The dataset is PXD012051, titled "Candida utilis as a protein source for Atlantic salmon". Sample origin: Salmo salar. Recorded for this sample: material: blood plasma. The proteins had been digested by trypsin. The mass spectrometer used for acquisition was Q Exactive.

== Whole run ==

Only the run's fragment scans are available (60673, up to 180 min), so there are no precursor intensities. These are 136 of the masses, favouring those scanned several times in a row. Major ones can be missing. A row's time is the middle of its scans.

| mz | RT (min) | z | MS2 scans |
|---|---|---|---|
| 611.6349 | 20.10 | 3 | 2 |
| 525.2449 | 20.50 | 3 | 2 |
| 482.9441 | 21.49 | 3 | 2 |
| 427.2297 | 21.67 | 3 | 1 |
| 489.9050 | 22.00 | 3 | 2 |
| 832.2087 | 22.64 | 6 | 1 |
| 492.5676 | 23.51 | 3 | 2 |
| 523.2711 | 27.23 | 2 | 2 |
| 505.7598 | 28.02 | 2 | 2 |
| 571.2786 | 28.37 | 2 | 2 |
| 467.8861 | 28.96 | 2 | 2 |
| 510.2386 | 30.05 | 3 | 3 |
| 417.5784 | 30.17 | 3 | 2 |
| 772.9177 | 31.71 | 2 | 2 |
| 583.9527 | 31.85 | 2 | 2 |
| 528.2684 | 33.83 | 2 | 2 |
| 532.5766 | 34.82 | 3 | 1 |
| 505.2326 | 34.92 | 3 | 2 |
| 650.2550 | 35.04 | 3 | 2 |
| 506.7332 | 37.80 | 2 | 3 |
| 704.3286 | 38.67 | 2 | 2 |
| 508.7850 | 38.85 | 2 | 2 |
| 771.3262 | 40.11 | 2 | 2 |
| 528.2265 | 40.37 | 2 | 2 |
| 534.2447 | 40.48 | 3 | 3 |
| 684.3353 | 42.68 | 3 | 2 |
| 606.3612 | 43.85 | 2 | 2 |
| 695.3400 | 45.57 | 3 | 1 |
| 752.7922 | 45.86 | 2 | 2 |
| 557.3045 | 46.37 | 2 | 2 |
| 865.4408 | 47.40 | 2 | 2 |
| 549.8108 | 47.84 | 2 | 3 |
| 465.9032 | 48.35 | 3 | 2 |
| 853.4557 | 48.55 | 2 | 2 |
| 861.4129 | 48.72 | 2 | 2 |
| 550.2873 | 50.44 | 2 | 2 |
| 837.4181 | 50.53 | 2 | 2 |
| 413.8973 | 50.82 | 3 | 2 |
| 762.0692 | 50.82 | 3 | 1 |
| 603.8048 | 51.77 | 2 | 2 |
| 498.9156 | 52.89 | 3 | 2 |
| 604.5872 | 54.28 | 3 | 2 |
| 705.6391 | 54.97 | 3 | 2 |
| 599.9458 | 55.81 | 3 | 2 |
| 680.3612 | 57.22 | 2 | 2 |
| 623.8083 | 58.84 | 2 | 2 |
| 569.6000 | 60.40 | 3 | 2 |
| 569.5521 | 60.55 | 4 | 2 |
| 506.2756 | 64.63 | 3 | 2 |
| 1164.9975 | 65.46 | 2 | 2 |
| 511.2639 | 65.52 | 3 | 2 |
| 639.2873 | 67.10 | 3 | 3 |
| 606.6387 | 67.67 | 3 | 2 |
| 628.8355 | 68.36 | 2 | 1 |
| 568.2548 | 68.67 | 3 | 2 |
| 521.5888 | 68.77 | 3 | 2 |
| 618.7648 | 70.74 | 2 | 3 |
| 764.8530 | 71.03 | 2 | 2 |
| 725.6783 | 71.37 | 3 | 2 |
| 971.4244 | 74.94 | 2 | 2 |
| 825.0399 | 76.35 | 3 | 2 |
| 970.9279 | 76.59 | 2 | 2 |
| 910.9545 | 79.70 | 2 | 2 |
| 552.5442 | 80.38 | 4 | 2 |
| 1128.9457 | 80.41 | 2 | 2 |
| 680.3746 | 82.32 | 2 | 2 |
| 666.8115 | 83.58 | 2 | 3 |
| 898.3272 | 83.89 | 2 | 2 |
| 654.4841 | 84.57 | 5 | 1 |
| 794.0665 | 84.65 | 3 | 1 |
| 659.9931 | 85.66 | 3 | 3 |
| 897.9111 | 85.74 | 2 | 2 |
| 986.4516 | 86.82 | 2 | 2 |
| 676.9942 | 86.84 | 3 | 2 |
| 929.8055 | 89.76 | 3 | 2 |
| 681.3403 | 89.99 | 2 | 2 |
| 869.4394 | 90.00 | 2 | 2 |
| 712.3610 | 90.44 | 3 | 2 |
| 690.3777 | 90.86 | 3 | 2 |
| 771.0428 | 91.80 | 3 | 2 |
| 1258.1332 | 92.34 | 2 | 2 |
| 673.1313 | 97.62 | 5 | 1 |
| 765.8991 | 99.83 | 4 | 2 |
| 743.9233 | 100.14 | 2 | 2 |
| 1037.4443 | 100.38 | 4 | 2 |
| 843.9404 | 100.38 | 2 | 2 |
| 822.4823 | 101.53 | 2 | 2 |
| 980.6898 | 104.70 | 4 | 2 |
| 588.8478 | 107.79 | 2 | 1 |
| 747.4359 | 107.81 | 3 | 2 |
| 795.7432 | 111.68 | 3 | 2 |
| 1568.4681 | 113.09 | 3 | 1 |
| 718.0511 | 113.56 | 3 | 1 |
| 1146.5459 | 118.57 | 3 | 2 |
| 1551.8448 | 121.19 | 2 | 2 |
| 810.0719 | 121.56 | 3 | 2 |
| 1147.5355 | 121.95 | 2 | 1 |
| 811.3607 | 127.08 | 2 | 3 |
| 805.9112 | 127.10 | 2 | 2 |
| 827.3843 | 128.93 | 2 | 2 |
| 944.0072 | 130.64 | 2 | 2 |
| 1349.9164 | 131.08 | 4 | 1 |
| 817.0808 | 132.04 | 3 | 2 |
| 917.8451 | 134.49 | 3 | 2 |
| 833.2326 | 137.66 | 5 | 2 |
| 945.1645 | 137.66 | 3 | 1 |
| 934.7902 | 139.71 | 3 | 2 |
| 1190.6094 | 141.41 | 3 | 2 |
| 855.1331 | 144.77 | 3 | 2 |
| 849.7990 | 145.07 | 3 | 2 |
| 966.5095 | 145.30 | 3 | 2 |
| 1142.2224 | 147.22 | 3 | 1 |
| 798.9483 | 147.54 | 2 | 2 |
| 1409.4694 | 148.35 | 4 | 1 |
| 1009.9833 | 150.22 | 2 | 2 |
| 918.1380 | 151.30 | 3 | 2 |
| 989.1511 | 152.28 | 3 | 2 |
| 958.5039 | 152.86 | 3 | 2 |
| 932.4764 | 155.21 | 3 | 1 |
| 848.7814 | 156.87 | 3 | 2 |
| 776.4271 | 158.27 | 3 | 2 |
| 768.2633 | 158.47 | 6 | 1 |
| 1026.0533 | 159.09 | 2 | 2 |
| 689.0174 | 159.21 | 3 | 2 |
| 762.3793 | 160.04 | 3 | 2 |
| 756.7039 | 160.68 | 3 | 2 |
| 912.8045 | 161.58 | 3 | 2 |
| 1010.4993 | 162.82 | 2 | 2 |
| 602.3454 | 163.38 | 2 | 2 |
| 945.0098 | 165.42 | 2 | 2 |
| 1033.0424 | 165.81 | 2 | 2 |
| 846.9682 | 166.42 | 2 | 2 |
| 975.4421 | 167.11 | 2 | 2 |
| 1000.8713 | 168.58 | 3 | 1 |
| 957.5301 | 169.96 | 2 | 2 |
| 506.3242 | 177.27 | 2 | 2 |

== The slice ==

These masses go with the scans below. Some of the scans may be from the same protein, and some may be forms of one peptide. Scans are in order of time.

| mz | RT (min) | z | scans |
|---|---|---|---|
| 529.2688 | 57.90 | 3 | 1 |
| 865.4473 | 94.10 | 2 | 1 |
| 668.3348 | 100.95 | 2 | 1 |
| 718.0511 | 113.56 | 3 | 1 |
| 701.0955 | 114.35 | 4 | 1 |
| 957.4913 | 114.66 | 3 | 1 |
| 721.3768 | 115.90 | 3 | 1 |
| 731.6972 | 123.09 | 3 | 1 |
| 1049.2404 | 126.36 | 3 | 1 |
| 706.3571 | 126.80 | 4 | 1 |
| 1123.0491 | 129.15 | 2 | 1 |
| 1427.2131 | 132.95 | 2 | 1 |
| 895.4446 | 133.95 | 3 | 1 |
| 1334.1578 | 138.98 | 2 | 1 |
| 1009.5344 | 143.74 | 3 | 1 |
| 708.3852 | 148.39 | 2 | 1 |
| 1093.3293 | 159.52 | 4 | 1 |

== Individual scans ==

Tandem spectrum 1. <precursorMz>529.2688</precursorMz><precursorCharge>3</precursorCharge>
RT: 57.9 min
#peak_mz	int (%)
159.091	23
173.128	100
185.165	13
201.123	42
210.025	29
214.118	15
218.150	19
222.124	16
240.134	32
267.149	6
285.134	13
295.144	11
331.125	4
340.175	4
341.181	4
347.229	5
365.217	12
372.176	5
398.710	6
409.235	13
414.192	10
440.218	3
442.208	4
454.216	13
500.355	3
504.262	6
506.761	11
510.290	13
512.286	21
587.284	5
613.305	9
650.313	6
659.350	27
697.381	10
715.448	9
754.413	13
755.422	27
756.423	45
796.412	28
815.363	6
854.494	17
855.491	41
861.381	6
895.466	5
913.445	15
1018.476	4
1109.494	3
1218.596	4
Candidate: EKTSDQVHFFFAK at M+2
How sure: near certain
Source protein: Antithrombin-III (antithrombin, Q9PTA8)
Peak assignments: 201.123 y2-17, 218.150 y2, 240.134 b2-18, 331.125 int. SDQ, 341.181 b3-18, 365.217 y3, 398.710 y6^2, 442.208 int. FFF, 454.216 b8-18^2, 512.286 y4, 613.305 y10^2, 659.350 y5, 796.412 y6, 895.466 y7

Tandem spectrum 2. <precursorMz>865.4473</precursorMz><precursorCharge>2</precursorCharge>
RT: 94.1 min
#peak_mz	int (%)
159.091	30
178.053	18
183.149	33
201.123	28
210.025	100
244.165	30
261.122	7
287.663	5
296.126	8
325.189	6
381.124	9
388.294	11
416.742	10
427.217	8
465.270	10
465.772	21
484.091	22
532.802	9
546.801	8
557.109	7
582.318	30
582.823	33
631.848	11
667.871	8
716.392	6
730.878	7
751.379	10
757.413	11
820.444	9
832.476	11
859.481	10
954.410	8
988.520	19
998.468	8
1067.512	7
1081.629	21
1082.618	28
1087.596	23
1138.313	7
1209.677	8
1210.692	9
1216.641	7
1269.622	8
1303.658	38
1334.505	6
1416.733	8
Candidate: DTPLSEVEENLDLKK
How sure: near certain
Source protein: Antithrombin-III (antithrombin, Q9PTA8)
Peak assignments: 296.126 b3-18, 388.294 y3, 427.217 b4, 757.413 y13^2, 859.481 y7, 988.520 y8, 1087.596 y9, 1216.641 y10, 1303.658 y11, 1416.733 y12

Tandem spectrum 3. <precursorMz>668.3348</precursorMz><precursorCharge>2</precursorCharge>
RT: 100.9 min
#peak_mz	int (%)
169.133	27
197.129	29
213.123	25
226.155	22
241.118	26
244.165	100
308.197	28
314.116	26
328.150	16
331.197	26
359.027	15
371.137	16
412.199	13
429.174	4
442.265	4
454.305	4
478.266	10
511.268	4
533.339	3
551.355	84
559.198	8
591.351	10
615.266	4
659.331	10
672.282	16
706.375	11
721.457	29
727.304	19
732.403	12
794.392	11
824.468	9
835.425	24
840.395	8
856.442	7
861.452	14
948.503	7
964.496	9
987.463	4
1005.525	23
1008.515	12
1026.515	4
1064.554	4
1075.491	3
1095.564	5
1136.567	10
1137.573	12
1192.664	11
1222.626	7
Candidate: QAMGLEDLFSPK
How sure: near certain
Source protein: Antithrombin-III (antithrombin, Q9PTA8)
Peak assignments: 226.155 y2-18, 244.165 y2, 314.116 b3-17, 331.197 y3, 371.137 b4-17, 478.266 y4, 591.351 y5, 659.331 precursor-18^2, 706.375 y6, 727.304 b7-18, 835.425 y7, 840.395 b8-18, 948.503 y8, 987.463 b9-18, 1005.525 y9, 1136.567 y10, 1137.573 y10 M+1

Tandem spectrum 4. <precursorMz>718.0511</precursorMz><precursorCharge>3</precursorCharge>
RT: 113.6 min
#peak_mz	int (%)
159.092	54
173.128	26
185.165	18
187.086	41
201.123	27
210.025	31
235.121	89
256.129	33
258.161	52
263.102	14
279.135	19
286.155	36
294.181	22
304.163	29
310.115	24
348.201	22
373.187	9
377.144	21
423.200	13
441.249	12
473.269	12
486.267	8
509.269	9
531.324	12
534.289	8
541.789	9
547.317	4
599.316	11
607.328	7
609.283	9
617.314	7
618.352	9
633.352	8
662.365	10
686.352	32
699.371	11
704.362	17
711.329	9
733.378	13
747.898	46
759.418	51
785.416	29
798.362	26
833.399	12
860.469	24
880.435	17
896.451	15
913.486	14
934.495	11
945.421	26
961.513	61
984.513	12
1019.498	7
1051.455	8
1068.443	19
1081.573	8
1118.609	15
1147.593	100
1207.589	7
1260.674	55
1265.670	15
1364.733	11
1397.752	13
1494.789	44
Candidate: VWSVSVPHLWTTPMGISVR
How sure: near certain
Source protein: Cholesteryl ester transfer protein (LOC106560849, A0A1S3KM58)
Peak assignments: 159.092 immonium W, 173.128 int. IS-28, 201.123 int. IS, 235.121 int. PH, 258.161 a2, 286.155 b2, 348.201 int. PHL, 373.187 b3, 531.324 y5, 662.365 y6, 699.371 y12^2, 747.898 y13^2, 759.418 y7, 860.469 y8, 961.513 y9, 1147.593 y10, 1260.674 y11, 1494.789 y13

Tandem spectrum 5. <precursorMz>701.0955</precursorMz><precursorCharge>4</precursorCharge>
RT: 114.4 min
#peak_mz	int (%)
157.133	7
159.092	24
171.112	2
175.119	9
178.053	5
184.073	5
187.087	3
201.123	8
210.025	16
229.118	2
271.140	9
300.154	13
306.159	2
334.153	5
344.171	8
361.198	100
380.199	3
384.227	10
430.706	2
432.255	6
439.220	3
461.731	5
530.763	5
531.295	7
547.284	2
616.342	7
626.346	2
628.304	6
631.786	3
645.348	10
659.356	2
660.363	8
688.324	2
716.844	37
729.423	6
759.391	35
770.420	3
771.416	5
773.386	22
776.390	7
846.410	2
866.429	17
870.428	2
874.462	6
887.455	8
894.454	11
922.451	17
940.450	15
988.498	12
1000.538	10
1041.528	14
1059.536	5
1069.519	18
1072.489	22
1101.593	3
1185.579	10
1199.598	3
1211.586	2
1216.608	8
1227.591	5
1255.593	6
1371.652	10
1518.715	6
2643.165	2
Candidate: ERAGIMIKTSEWDTLM(ox)YIEDINR at M+1
How sure: toss-up
Source protein: Titin isoform X1 (ttn.2, A0A1S3PNJ9), if the peptide is right
Peak assignments: 159.092 immonium W, 175.119 y1, 380.199 y6^2, 461.731 y7^2, 628.304 y5-18, 759.391 y6, 771.416 b7, 866.429 b15^2, 922.451 y7, 1000.538 b9, 1069.519 b18-17^2, 1185.579 y19-17^2, 1199.598 b11-17, 1216.608 b11

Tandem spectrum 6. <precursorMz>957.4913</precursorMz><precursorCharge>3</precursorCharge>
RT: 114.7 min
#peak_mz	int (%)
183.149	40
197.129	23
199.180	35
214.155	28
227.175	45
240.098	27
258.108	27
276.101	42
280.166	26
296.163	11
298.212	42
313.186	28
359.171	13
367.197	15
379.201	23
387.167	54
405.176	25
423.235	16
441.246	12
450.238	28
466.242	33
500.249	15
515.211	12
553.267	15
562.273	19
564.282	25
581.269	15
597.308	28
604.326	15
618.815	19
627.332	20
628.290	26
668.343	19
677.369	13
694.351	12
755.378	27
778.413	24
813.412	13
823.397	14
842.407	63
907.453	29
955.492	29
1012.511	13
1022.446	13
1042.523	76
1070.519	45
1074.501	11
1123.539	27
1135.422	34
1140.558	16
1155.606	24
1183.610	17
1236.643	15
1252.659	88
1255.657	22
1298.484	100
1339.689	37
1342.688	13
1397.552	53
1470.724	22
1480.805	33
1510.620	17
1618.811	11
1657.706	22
Candidate: QLAQGKPSESNIFMSPISISSAFAMTK
How sure: very likely
Source protein: Antithrombin-III (antithrombin, Q9PTA8)
Peak assignments: 214.155 a2, 296.163 b3-17, 313.186 b3, 379.201 y3, 423.235 b4-18, 441.246 b4, 450.238 y4, 515.211 int. PSESN, 562.273 b11-17^2, 597.308 y5, 618.815 b12-17^2, 627.332 b12^2, 628.290 int. PSESNI, 668.343 y6, 755.378 y7, 842.407 y8, 955.492 y9, 1042.523 y10, 1123.539 b11-17, 1140.558 b11, 1155.606 y11, 1252.659 y12, 1339.689 y13, 1470.724 y14

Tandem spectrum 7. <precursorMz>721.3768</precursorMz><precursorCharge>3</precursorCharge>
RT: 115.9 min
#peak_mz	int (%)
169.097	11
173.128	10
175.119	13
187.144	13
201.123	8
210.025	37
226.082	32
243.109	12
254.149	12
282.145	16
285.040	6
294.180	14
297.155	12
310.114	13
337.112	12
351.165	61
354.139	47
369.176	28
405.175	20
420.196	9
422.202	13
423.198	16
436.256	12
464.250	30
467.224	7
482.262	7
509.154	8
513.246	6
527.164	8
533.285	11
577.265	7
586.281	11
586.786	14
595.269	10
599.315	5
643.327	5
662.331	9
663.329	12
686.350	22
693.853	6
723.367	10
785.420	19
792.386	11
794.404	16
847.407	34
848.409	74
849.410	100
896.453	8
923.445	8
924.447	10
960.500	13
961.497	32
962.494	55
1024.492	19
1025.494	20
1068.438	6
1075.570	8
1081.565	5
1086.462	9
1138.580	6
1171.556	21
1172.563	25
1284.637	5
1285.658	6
Candidate: unknown

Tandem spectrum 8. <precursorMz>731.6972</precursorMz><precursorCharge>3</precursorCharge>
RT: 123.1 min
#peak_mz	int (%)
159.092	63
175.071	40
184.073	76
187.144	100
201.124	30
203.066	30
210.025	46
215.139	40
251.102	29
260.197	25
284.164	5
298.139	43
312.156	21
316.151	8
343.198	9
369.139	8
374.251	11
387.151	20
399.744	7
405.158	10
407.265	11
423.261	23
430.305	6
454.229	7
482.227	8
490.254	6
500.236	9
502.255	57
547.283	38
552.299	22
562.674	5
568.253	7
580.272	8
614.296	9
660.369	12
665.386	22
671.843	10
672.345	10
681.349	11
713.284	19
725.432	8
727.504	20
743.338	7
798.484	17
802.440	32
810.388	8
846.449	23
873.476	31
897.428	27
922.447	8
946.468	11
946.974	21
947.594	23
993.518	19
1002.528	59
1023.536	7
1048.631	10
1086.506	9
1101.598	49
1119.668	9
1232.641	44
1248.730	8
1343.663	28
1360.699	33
Candidate: DSLSTDTLQMVEAHIEYLK
How sure: near certain
Source protein: Cholesteryl ester transfer protein (LOC106560849, A0A1S3KM58)
Peak assignments: 175.071 a2, 203.066 b2, 260.197 y2, 298.139 b3-18, 316.151 b3, 343.198 int. TLQ, 423.261 y3, 552.299 y4, 665.386 y5, 671.843 y11-18^2, 672.345 y11-17^2, 802.440 y6, 873.476 y7, 1002.528 y8, 1101.598 y9, 1232.641 y10, 1343.663 y11-17, 1360.699 y11

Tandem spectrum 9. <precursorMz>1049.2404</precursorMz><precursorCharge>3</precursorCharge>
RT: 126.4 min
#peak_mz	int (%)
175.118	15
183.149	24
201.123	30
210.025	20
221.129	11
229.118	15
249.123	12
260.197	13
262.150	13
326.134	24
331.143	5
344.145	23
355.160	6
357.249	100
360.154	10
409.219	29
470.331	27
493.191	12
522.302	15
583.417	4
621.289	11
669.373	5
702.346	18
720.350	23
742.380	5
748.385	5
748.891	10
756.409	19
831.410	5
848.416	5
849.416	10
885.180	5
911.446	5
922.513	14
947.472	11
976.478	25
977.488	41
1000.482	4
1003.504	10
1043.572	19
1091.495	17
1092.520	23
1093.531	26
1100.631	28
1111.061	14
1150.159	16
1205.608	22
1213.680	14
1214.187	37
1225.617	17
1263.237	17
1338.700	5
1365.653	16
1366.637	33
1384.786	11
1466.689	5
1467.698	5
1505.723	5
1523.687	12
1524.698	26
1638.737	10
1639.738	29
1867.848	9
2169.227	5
Candidate: FTEDKVQVLELPYRGDDITMVLILPLK
How sure: very likely
Source protein: Antithrombin-III (antithrombin, Q9PTA8)
Peak assignments: 221.129 a2, 249.123 b2, 260.197 y2, 344.145 int. DDI, 357.249 y3, 360.154 b3-18, 470.331 y4, 493.191 b4, 583.417 y5, 621.289 b5, 702.346 b6-18, 720.350 b6, 848.416 b7, 922.513 y16^2, 947.472 b8, 1003.504 b17^2, 1043.572 y18^2, 1213.680 y21^2, 1214.187 y21^2 M+1, 1225.617 b21^2, 1263.237 y22^2, 1338.700 b23^2, 1384.786 y24^2

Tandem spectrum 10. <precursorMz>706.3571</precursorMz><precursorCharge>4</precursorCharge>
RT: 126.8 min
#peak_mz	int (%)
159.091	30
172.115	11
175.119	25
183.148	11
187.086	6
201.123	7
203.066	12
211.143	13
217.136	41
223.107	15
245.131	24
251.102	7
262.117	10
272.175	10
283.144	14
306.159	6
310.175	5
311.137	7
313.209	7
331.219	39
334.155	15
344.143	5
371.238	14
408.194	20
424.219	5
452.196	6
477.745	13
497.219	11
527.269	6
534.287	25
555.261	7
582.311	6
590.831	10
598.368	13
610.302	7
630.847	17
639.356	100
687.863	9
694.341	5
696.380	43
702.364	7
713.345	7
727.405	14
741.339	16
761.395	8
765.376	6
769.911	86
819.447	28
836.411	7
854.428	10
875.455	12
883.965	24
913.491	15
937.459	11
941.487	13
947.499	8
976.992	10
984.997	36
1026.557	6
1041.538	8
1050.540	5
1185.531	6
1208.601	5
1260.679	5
Candidate: MLYFWISDEVFNPLITAAHQDRR
How sure: near certain
Source protein: Cholesteryl ester transfer protein (LOC106560849, A0A1S3KM58)
Peak assignments: 159.091 immonium W, 175.119 y1, 183.148 int. PL-28, 201.123 int. IS, 203.066 int. SD, 211.143 int. PL, 217.136 a2, 245.131 b2, 262.117 int. FN, 283.144 int. YF-28, 306.159 int. FW-28, 311.137 int. YF, 313.209 y2-18, 331.219 y2, 334.155 int. FW, 344.143 int. DEV, 408.194 b3, 424.219 int. LYF, 477.745 y8^2, 497.219 int. YFW, 527.269 a4, 534.287 y9^2, 555.261 b4, 582.311 y10-17^2, 590.831 y10^2, 610.302 int. LYFW, 630.847 y11-17^2, 639.356 y11^2, 687.863 y12-17^2, 694.341 y5-17, 696.380 y12^2, 713.345 a5, 741.339 b5, 761.395 y13-17^2, 765.376 y6-17, 769.911 y13^2, 819.447 y14^2, 836.411 b6-18, 854.428 b6, 875.455 y15-17^2, 883.965 y15^2, 937.459 y8-17, 941.487 y16^2, 984.997 y17^2, 1041.538 y18^2, 1050.540 y9-17, 1185.531 b9, 1260.679 y11-17

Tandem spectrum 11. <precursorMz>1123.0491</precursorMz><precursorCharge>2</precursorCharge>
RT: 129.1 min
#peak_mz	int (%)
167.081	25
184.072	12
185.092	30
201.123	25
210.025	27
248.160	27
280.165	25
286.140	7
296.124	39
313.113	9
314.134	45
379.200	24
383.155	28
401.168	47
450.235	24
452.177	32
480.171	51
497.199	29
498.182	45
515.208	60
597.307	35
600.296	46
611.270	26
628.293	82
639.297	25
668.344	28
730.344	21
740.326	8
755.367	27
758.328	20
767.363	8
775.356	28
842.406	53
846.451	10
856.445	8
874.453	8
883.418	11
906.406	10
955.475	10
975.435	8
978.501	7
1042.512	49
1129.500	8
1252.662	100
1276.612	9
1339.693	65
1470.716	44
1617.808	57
Compared with scan 6, the neutral mass is about 625.37 Da lighter. The peaks in common include scan 6's y6, y7, y8, y9, y10, y12, y13 and y14.
Candidate: PSESNIFMSPISISSAFAMTK
How sure: near certain
Source protein: Antithrombin-III (antithrombin, Q9PTA8)
Peak assignments: 167.081 b2-18, 185.092 b2, 201.123 int. IS, 248.160 y2, 286.140 a3, 296.124 b3-18, 314.134 b3, 379.200 y3, 383.155 b4-18, 401.168 b4, 450.235 y4, 497.199 b5-18, 498.182 b5-17, 515.208 b5, 597.307 y5, 600.296 a6, 611.270 b6-17, 628.293 b6, 668.344 y6, 755.367 y7, 758.328 b7-17, 775.356 b7, 842.406 y8, 906.406 b8, 955.475 y9, 975.435 b9-18, 1042.512 y10, 1252.662 y12, 1339.693 y13, 1470.716 y14, 1617.808 y15

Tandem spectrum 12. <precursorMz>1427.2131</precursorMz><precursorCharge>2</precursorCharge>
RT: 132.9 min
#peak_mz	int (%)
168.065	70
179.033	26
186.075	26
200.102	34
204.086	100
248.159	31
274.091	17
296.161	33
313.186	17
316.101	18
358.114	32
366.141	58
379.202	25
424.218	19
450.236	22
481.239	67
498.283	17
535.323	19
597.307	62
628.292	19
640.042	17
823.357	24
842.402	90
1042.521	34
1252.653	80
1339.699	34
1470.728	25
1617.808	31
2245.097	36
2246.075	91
Relative to scan 6, this peptide measures about 17.04 Da lighter. Recurring here: scan 6's y3, y4, y5, y8, y10, y12, y13 and y14.
Candidate: (pyro)-QLAQGKPSESNIFMSPISISSAFAMTK
How sure: near certain
Source protein: Antithrombin-III (antithrombin, Q9PTA8)
Peak assignments: 200.102 int. AQ, 248.159 y2, 296.161 b3, 313.186 int. LAQ, 379.202 y3, 424.218 b4, 450.236 y4, 481.239 b5, 597.307 y5, 628.292 int. PSESNI, 842.402 y8, 1042.521 y10, 1252.653 y12, 1339.699 y13, 1470.728 y14, 1617.808 y15, 2245.097 y21

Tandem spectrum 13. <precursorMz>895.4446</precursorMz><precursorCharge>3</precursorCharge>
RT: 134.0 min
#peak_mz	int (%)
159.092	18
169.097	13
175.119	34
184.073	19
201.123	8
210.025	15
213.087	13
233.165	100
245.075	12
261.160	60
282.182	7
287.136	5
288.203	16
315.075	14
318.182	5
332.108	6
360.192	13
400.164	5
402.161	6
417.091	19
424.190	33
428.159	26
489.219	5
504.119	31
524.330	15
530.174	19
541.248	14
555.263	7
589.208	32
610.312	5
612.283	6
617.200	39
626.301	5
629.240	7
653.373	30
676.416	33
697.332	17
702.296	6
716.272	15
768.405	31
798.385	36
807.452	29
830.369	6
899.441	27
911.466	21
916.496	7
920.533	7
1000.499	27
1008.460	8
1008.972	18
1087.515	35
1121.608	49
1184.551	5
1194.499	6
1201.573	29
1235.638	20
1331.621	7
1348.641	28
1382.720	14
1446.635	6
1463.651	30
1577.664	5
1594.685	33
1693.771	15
Candidate: M(ox)LYFWISDEVFNPLITAAHQDR at M+2
How sure: very likely
Source protein: Cholesteryl ester transfer protein (LOC106560849, A0A1S3KM58)
Peak assignments: 159.092 immonium W, 175.119 y1, 332.108 int. SDE, 360.192 b3-64, 424.190 b3, 555.263 y4, 626.301 y5, 697.332 y6, 798.385 y7, 911.466 y8, 1121.608 y10, 1235.638 y11, 1382.720 y12

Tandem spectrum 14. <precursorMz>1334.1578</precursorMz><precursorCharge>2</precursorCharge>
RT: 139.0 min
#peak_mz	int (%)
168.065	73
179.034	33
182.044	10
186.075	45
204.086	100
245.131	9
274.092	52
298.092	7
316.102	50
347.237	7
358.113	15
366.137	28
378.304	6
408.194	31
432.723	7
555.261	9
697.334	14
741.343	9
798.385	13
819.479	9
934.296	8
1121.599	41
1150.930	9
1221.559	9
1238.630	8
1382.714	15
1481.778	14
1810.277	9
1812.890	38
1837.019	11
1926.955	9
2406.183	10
Candidate: MLYFWISDEVFNPLITAAHQDR at M+1
How sure: very likely
Source protein: Cholesteryl ester transfer protein (LOC106560849, A0A1S3KM58)
Peak assignments: 245.131 b2, 408.194 b3, 555.261 b4, 697.334 y6, 741.343 b5, 798.385 y7, 1121.599 y10, 1382.714 y12, 1481.778 y13, 1812.890 y16

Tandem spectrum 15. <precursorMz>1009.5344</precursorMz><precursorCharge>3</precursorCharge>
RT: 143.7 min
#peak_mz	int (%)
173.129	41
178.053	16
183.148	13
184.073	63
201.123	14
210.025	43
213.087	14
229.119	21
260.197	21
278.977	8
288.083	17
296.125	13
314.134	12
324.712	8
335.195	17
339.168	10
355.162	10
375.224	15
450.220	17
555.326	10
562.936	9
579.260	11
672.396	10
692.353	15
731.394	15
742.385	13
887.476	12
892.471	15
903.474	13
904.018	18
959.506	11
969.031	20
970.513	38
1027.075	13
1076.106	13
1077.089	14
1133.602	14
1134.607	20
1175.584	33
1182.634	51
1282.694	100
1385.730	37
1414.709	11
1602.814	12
Candidate: GDDITM(ox)VLILPLKDTPLSEVEENLDLK
How sure: very likely
Source protein: Antithrombin-III (antithrombin, Q9PTA8)
Peak assignments: 260.197 y2, 288.083 b3, 296.125 int. DTP-18, 314.134 int. DTP, 375.224 y3, 731.394 y6, 959.506 y8, 970.513 y17^2, 1027.075 y18^2, 1175.584 y10, 1385.730 y12

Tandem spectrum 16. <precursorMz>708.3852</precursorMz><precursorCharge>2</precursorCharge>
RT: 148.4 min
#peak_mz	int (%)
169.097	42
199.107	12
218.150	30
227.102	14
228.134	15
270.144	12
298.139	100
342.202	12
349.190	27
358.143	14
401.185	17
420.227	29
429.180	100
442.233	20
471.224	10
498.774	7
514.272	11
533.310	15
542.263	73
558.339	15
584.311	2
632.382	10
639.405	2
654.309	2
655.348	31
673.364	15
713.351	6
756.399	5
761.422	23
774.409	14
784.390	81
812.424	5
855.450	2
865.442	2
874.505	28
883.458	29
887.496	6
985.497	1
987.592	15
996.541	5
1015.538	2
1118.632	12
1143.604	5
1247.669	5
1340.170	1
Candidate: not identified

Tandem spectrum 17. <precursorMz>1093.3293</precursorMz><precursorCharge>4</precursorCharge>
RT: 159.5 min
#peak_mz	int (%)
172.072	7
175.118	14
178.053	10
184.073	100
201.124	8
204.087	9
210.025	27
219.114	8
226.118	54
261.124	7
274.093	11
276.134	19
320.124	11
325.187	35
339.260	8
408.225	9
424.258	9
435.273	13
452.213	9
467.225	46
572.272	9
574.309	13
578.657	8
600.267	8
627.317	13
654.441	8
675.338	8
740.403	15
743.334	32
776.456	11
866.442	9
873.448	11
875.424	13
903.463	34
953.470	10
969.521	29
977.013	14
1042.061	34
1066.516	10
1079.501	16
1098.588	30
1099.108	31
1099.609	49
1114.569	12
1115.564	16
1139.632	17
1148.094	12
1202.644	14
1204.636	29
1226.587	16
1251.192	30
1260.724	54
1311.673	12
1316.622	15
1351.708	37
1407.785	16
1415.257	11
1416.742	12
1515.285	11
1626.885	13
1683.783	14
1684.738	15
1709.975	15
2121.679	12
Candidate: QGANLFELIEPQVVSQDGFVIIQTDFAFPHHLLVEFLR at M+3
How sure: very likely
Source protein: Cholesteryl ester transfer protein (LOC106560849, A0A1S3KM58)
Peak assignments: 175.118 y1, 320.124 int. DGF, 325.187 int. PQV, 424.258 int. PQVV, 435.273 y3, 467.225 b5-17, 743.334 b7-17, 776.456 y6, 873.448 b8, 969.521 b9-17, 977.013 y16-17^2, 1042.061 y17^2, 1098.588 y18^2, 1115.564 b10, 1139.632 y19-17^2, 1260.724 y10, 1311.673 b35^3, 1407.785 y11, 1415.257 y24^2, 1626.885 y28^2

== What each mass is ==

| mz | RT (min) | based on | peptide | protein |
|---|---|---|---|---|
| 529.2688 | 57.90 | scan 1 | EKTSDQVHFFFAK at M+2 | antithrombin |
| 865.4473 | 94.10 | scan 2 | DTPLSEVEENLDLKK | antithrombin |
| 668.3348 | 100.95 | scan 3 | QAMGLEDLFSPK | antithrombin |
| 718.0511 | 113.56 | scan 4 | VWSVSVPHLWTTPMGISVR | Cholesteryl ester transfer protein (A0A1S3KM58) |
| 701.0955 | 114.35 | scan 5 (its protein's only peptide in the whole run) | ERAGIMIKTSEWDTLM(ox)YIEDINR at M+1 (uncertain) | ttn.2, if the peptide is right (rests on one peptide) |
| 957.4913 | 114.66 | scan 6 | QLAQGKPSESNIFMSPISISSAFAMTK | antithrombin |
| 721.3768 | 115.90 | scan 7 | unassigned | - |
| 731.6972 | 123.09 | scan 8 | DSLSTDTLQMVEAHIEYLK | Cholesteryl ester transfer protein (A0A1S3KM58) |
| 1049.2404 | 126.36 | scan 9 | FTEDKVQVLELPYRGDDITMVLILPLK | antithrombin |
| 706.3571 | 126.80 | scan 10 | MLYFWISDEVFNPLITAAHQDRR | Cholesteryl ester transfer protein (A0A1S3KM58) |
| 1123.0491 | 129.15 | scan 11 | PSESNIFMSPISISSAFAMTK | antithrombin |
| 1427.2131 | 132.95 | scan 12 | (pyro)-QLAQGKPSESNIFMSPISISSAFAMTK | antithrombin |
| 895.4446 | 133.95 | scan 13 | M(ox)LYFWISDEVFNPLITAAHQDR at M+2 | Cholesteryl ester transfer protein (A0A1S3KM58) |
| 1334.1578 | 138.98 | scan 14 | MLYFWISDEVFNPLITAAHQDR at M+1 | Cholesteryl ester transfer protein (A0A1S3KM58) |
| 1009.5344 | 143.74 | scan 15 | GDDITM(ox)VLILPLKDTPLSEVEENLDLK | antithrombin |
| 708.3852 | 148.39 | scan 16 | unassigned | - |
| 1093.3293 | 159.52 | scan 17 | QGANLFELIEPQVVSQDGFVIIQTDFAFPHHLLVEFLR at M+3 | Cholesteryl ester transfer protein (A0A1S3KM58) |

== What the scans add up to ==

- Scans 1, 2, 3, 6, 9, 11, 12 and 15: 7 peptides of Antithrombin-III (antithrombin, Q9PTA8). These scans cover residues 84-110, 132-144, 282-323 and 356-367 of its 452 residues.
- Scans 4, 8, 10, 13, 14 and 17: 5 peptides of Cholesteryl ester transfer protein (LOC106560849, A0A1S3KM58). These scans cover residues 284-306, 345-363, 413-431 and 457-494 of its 498 residues.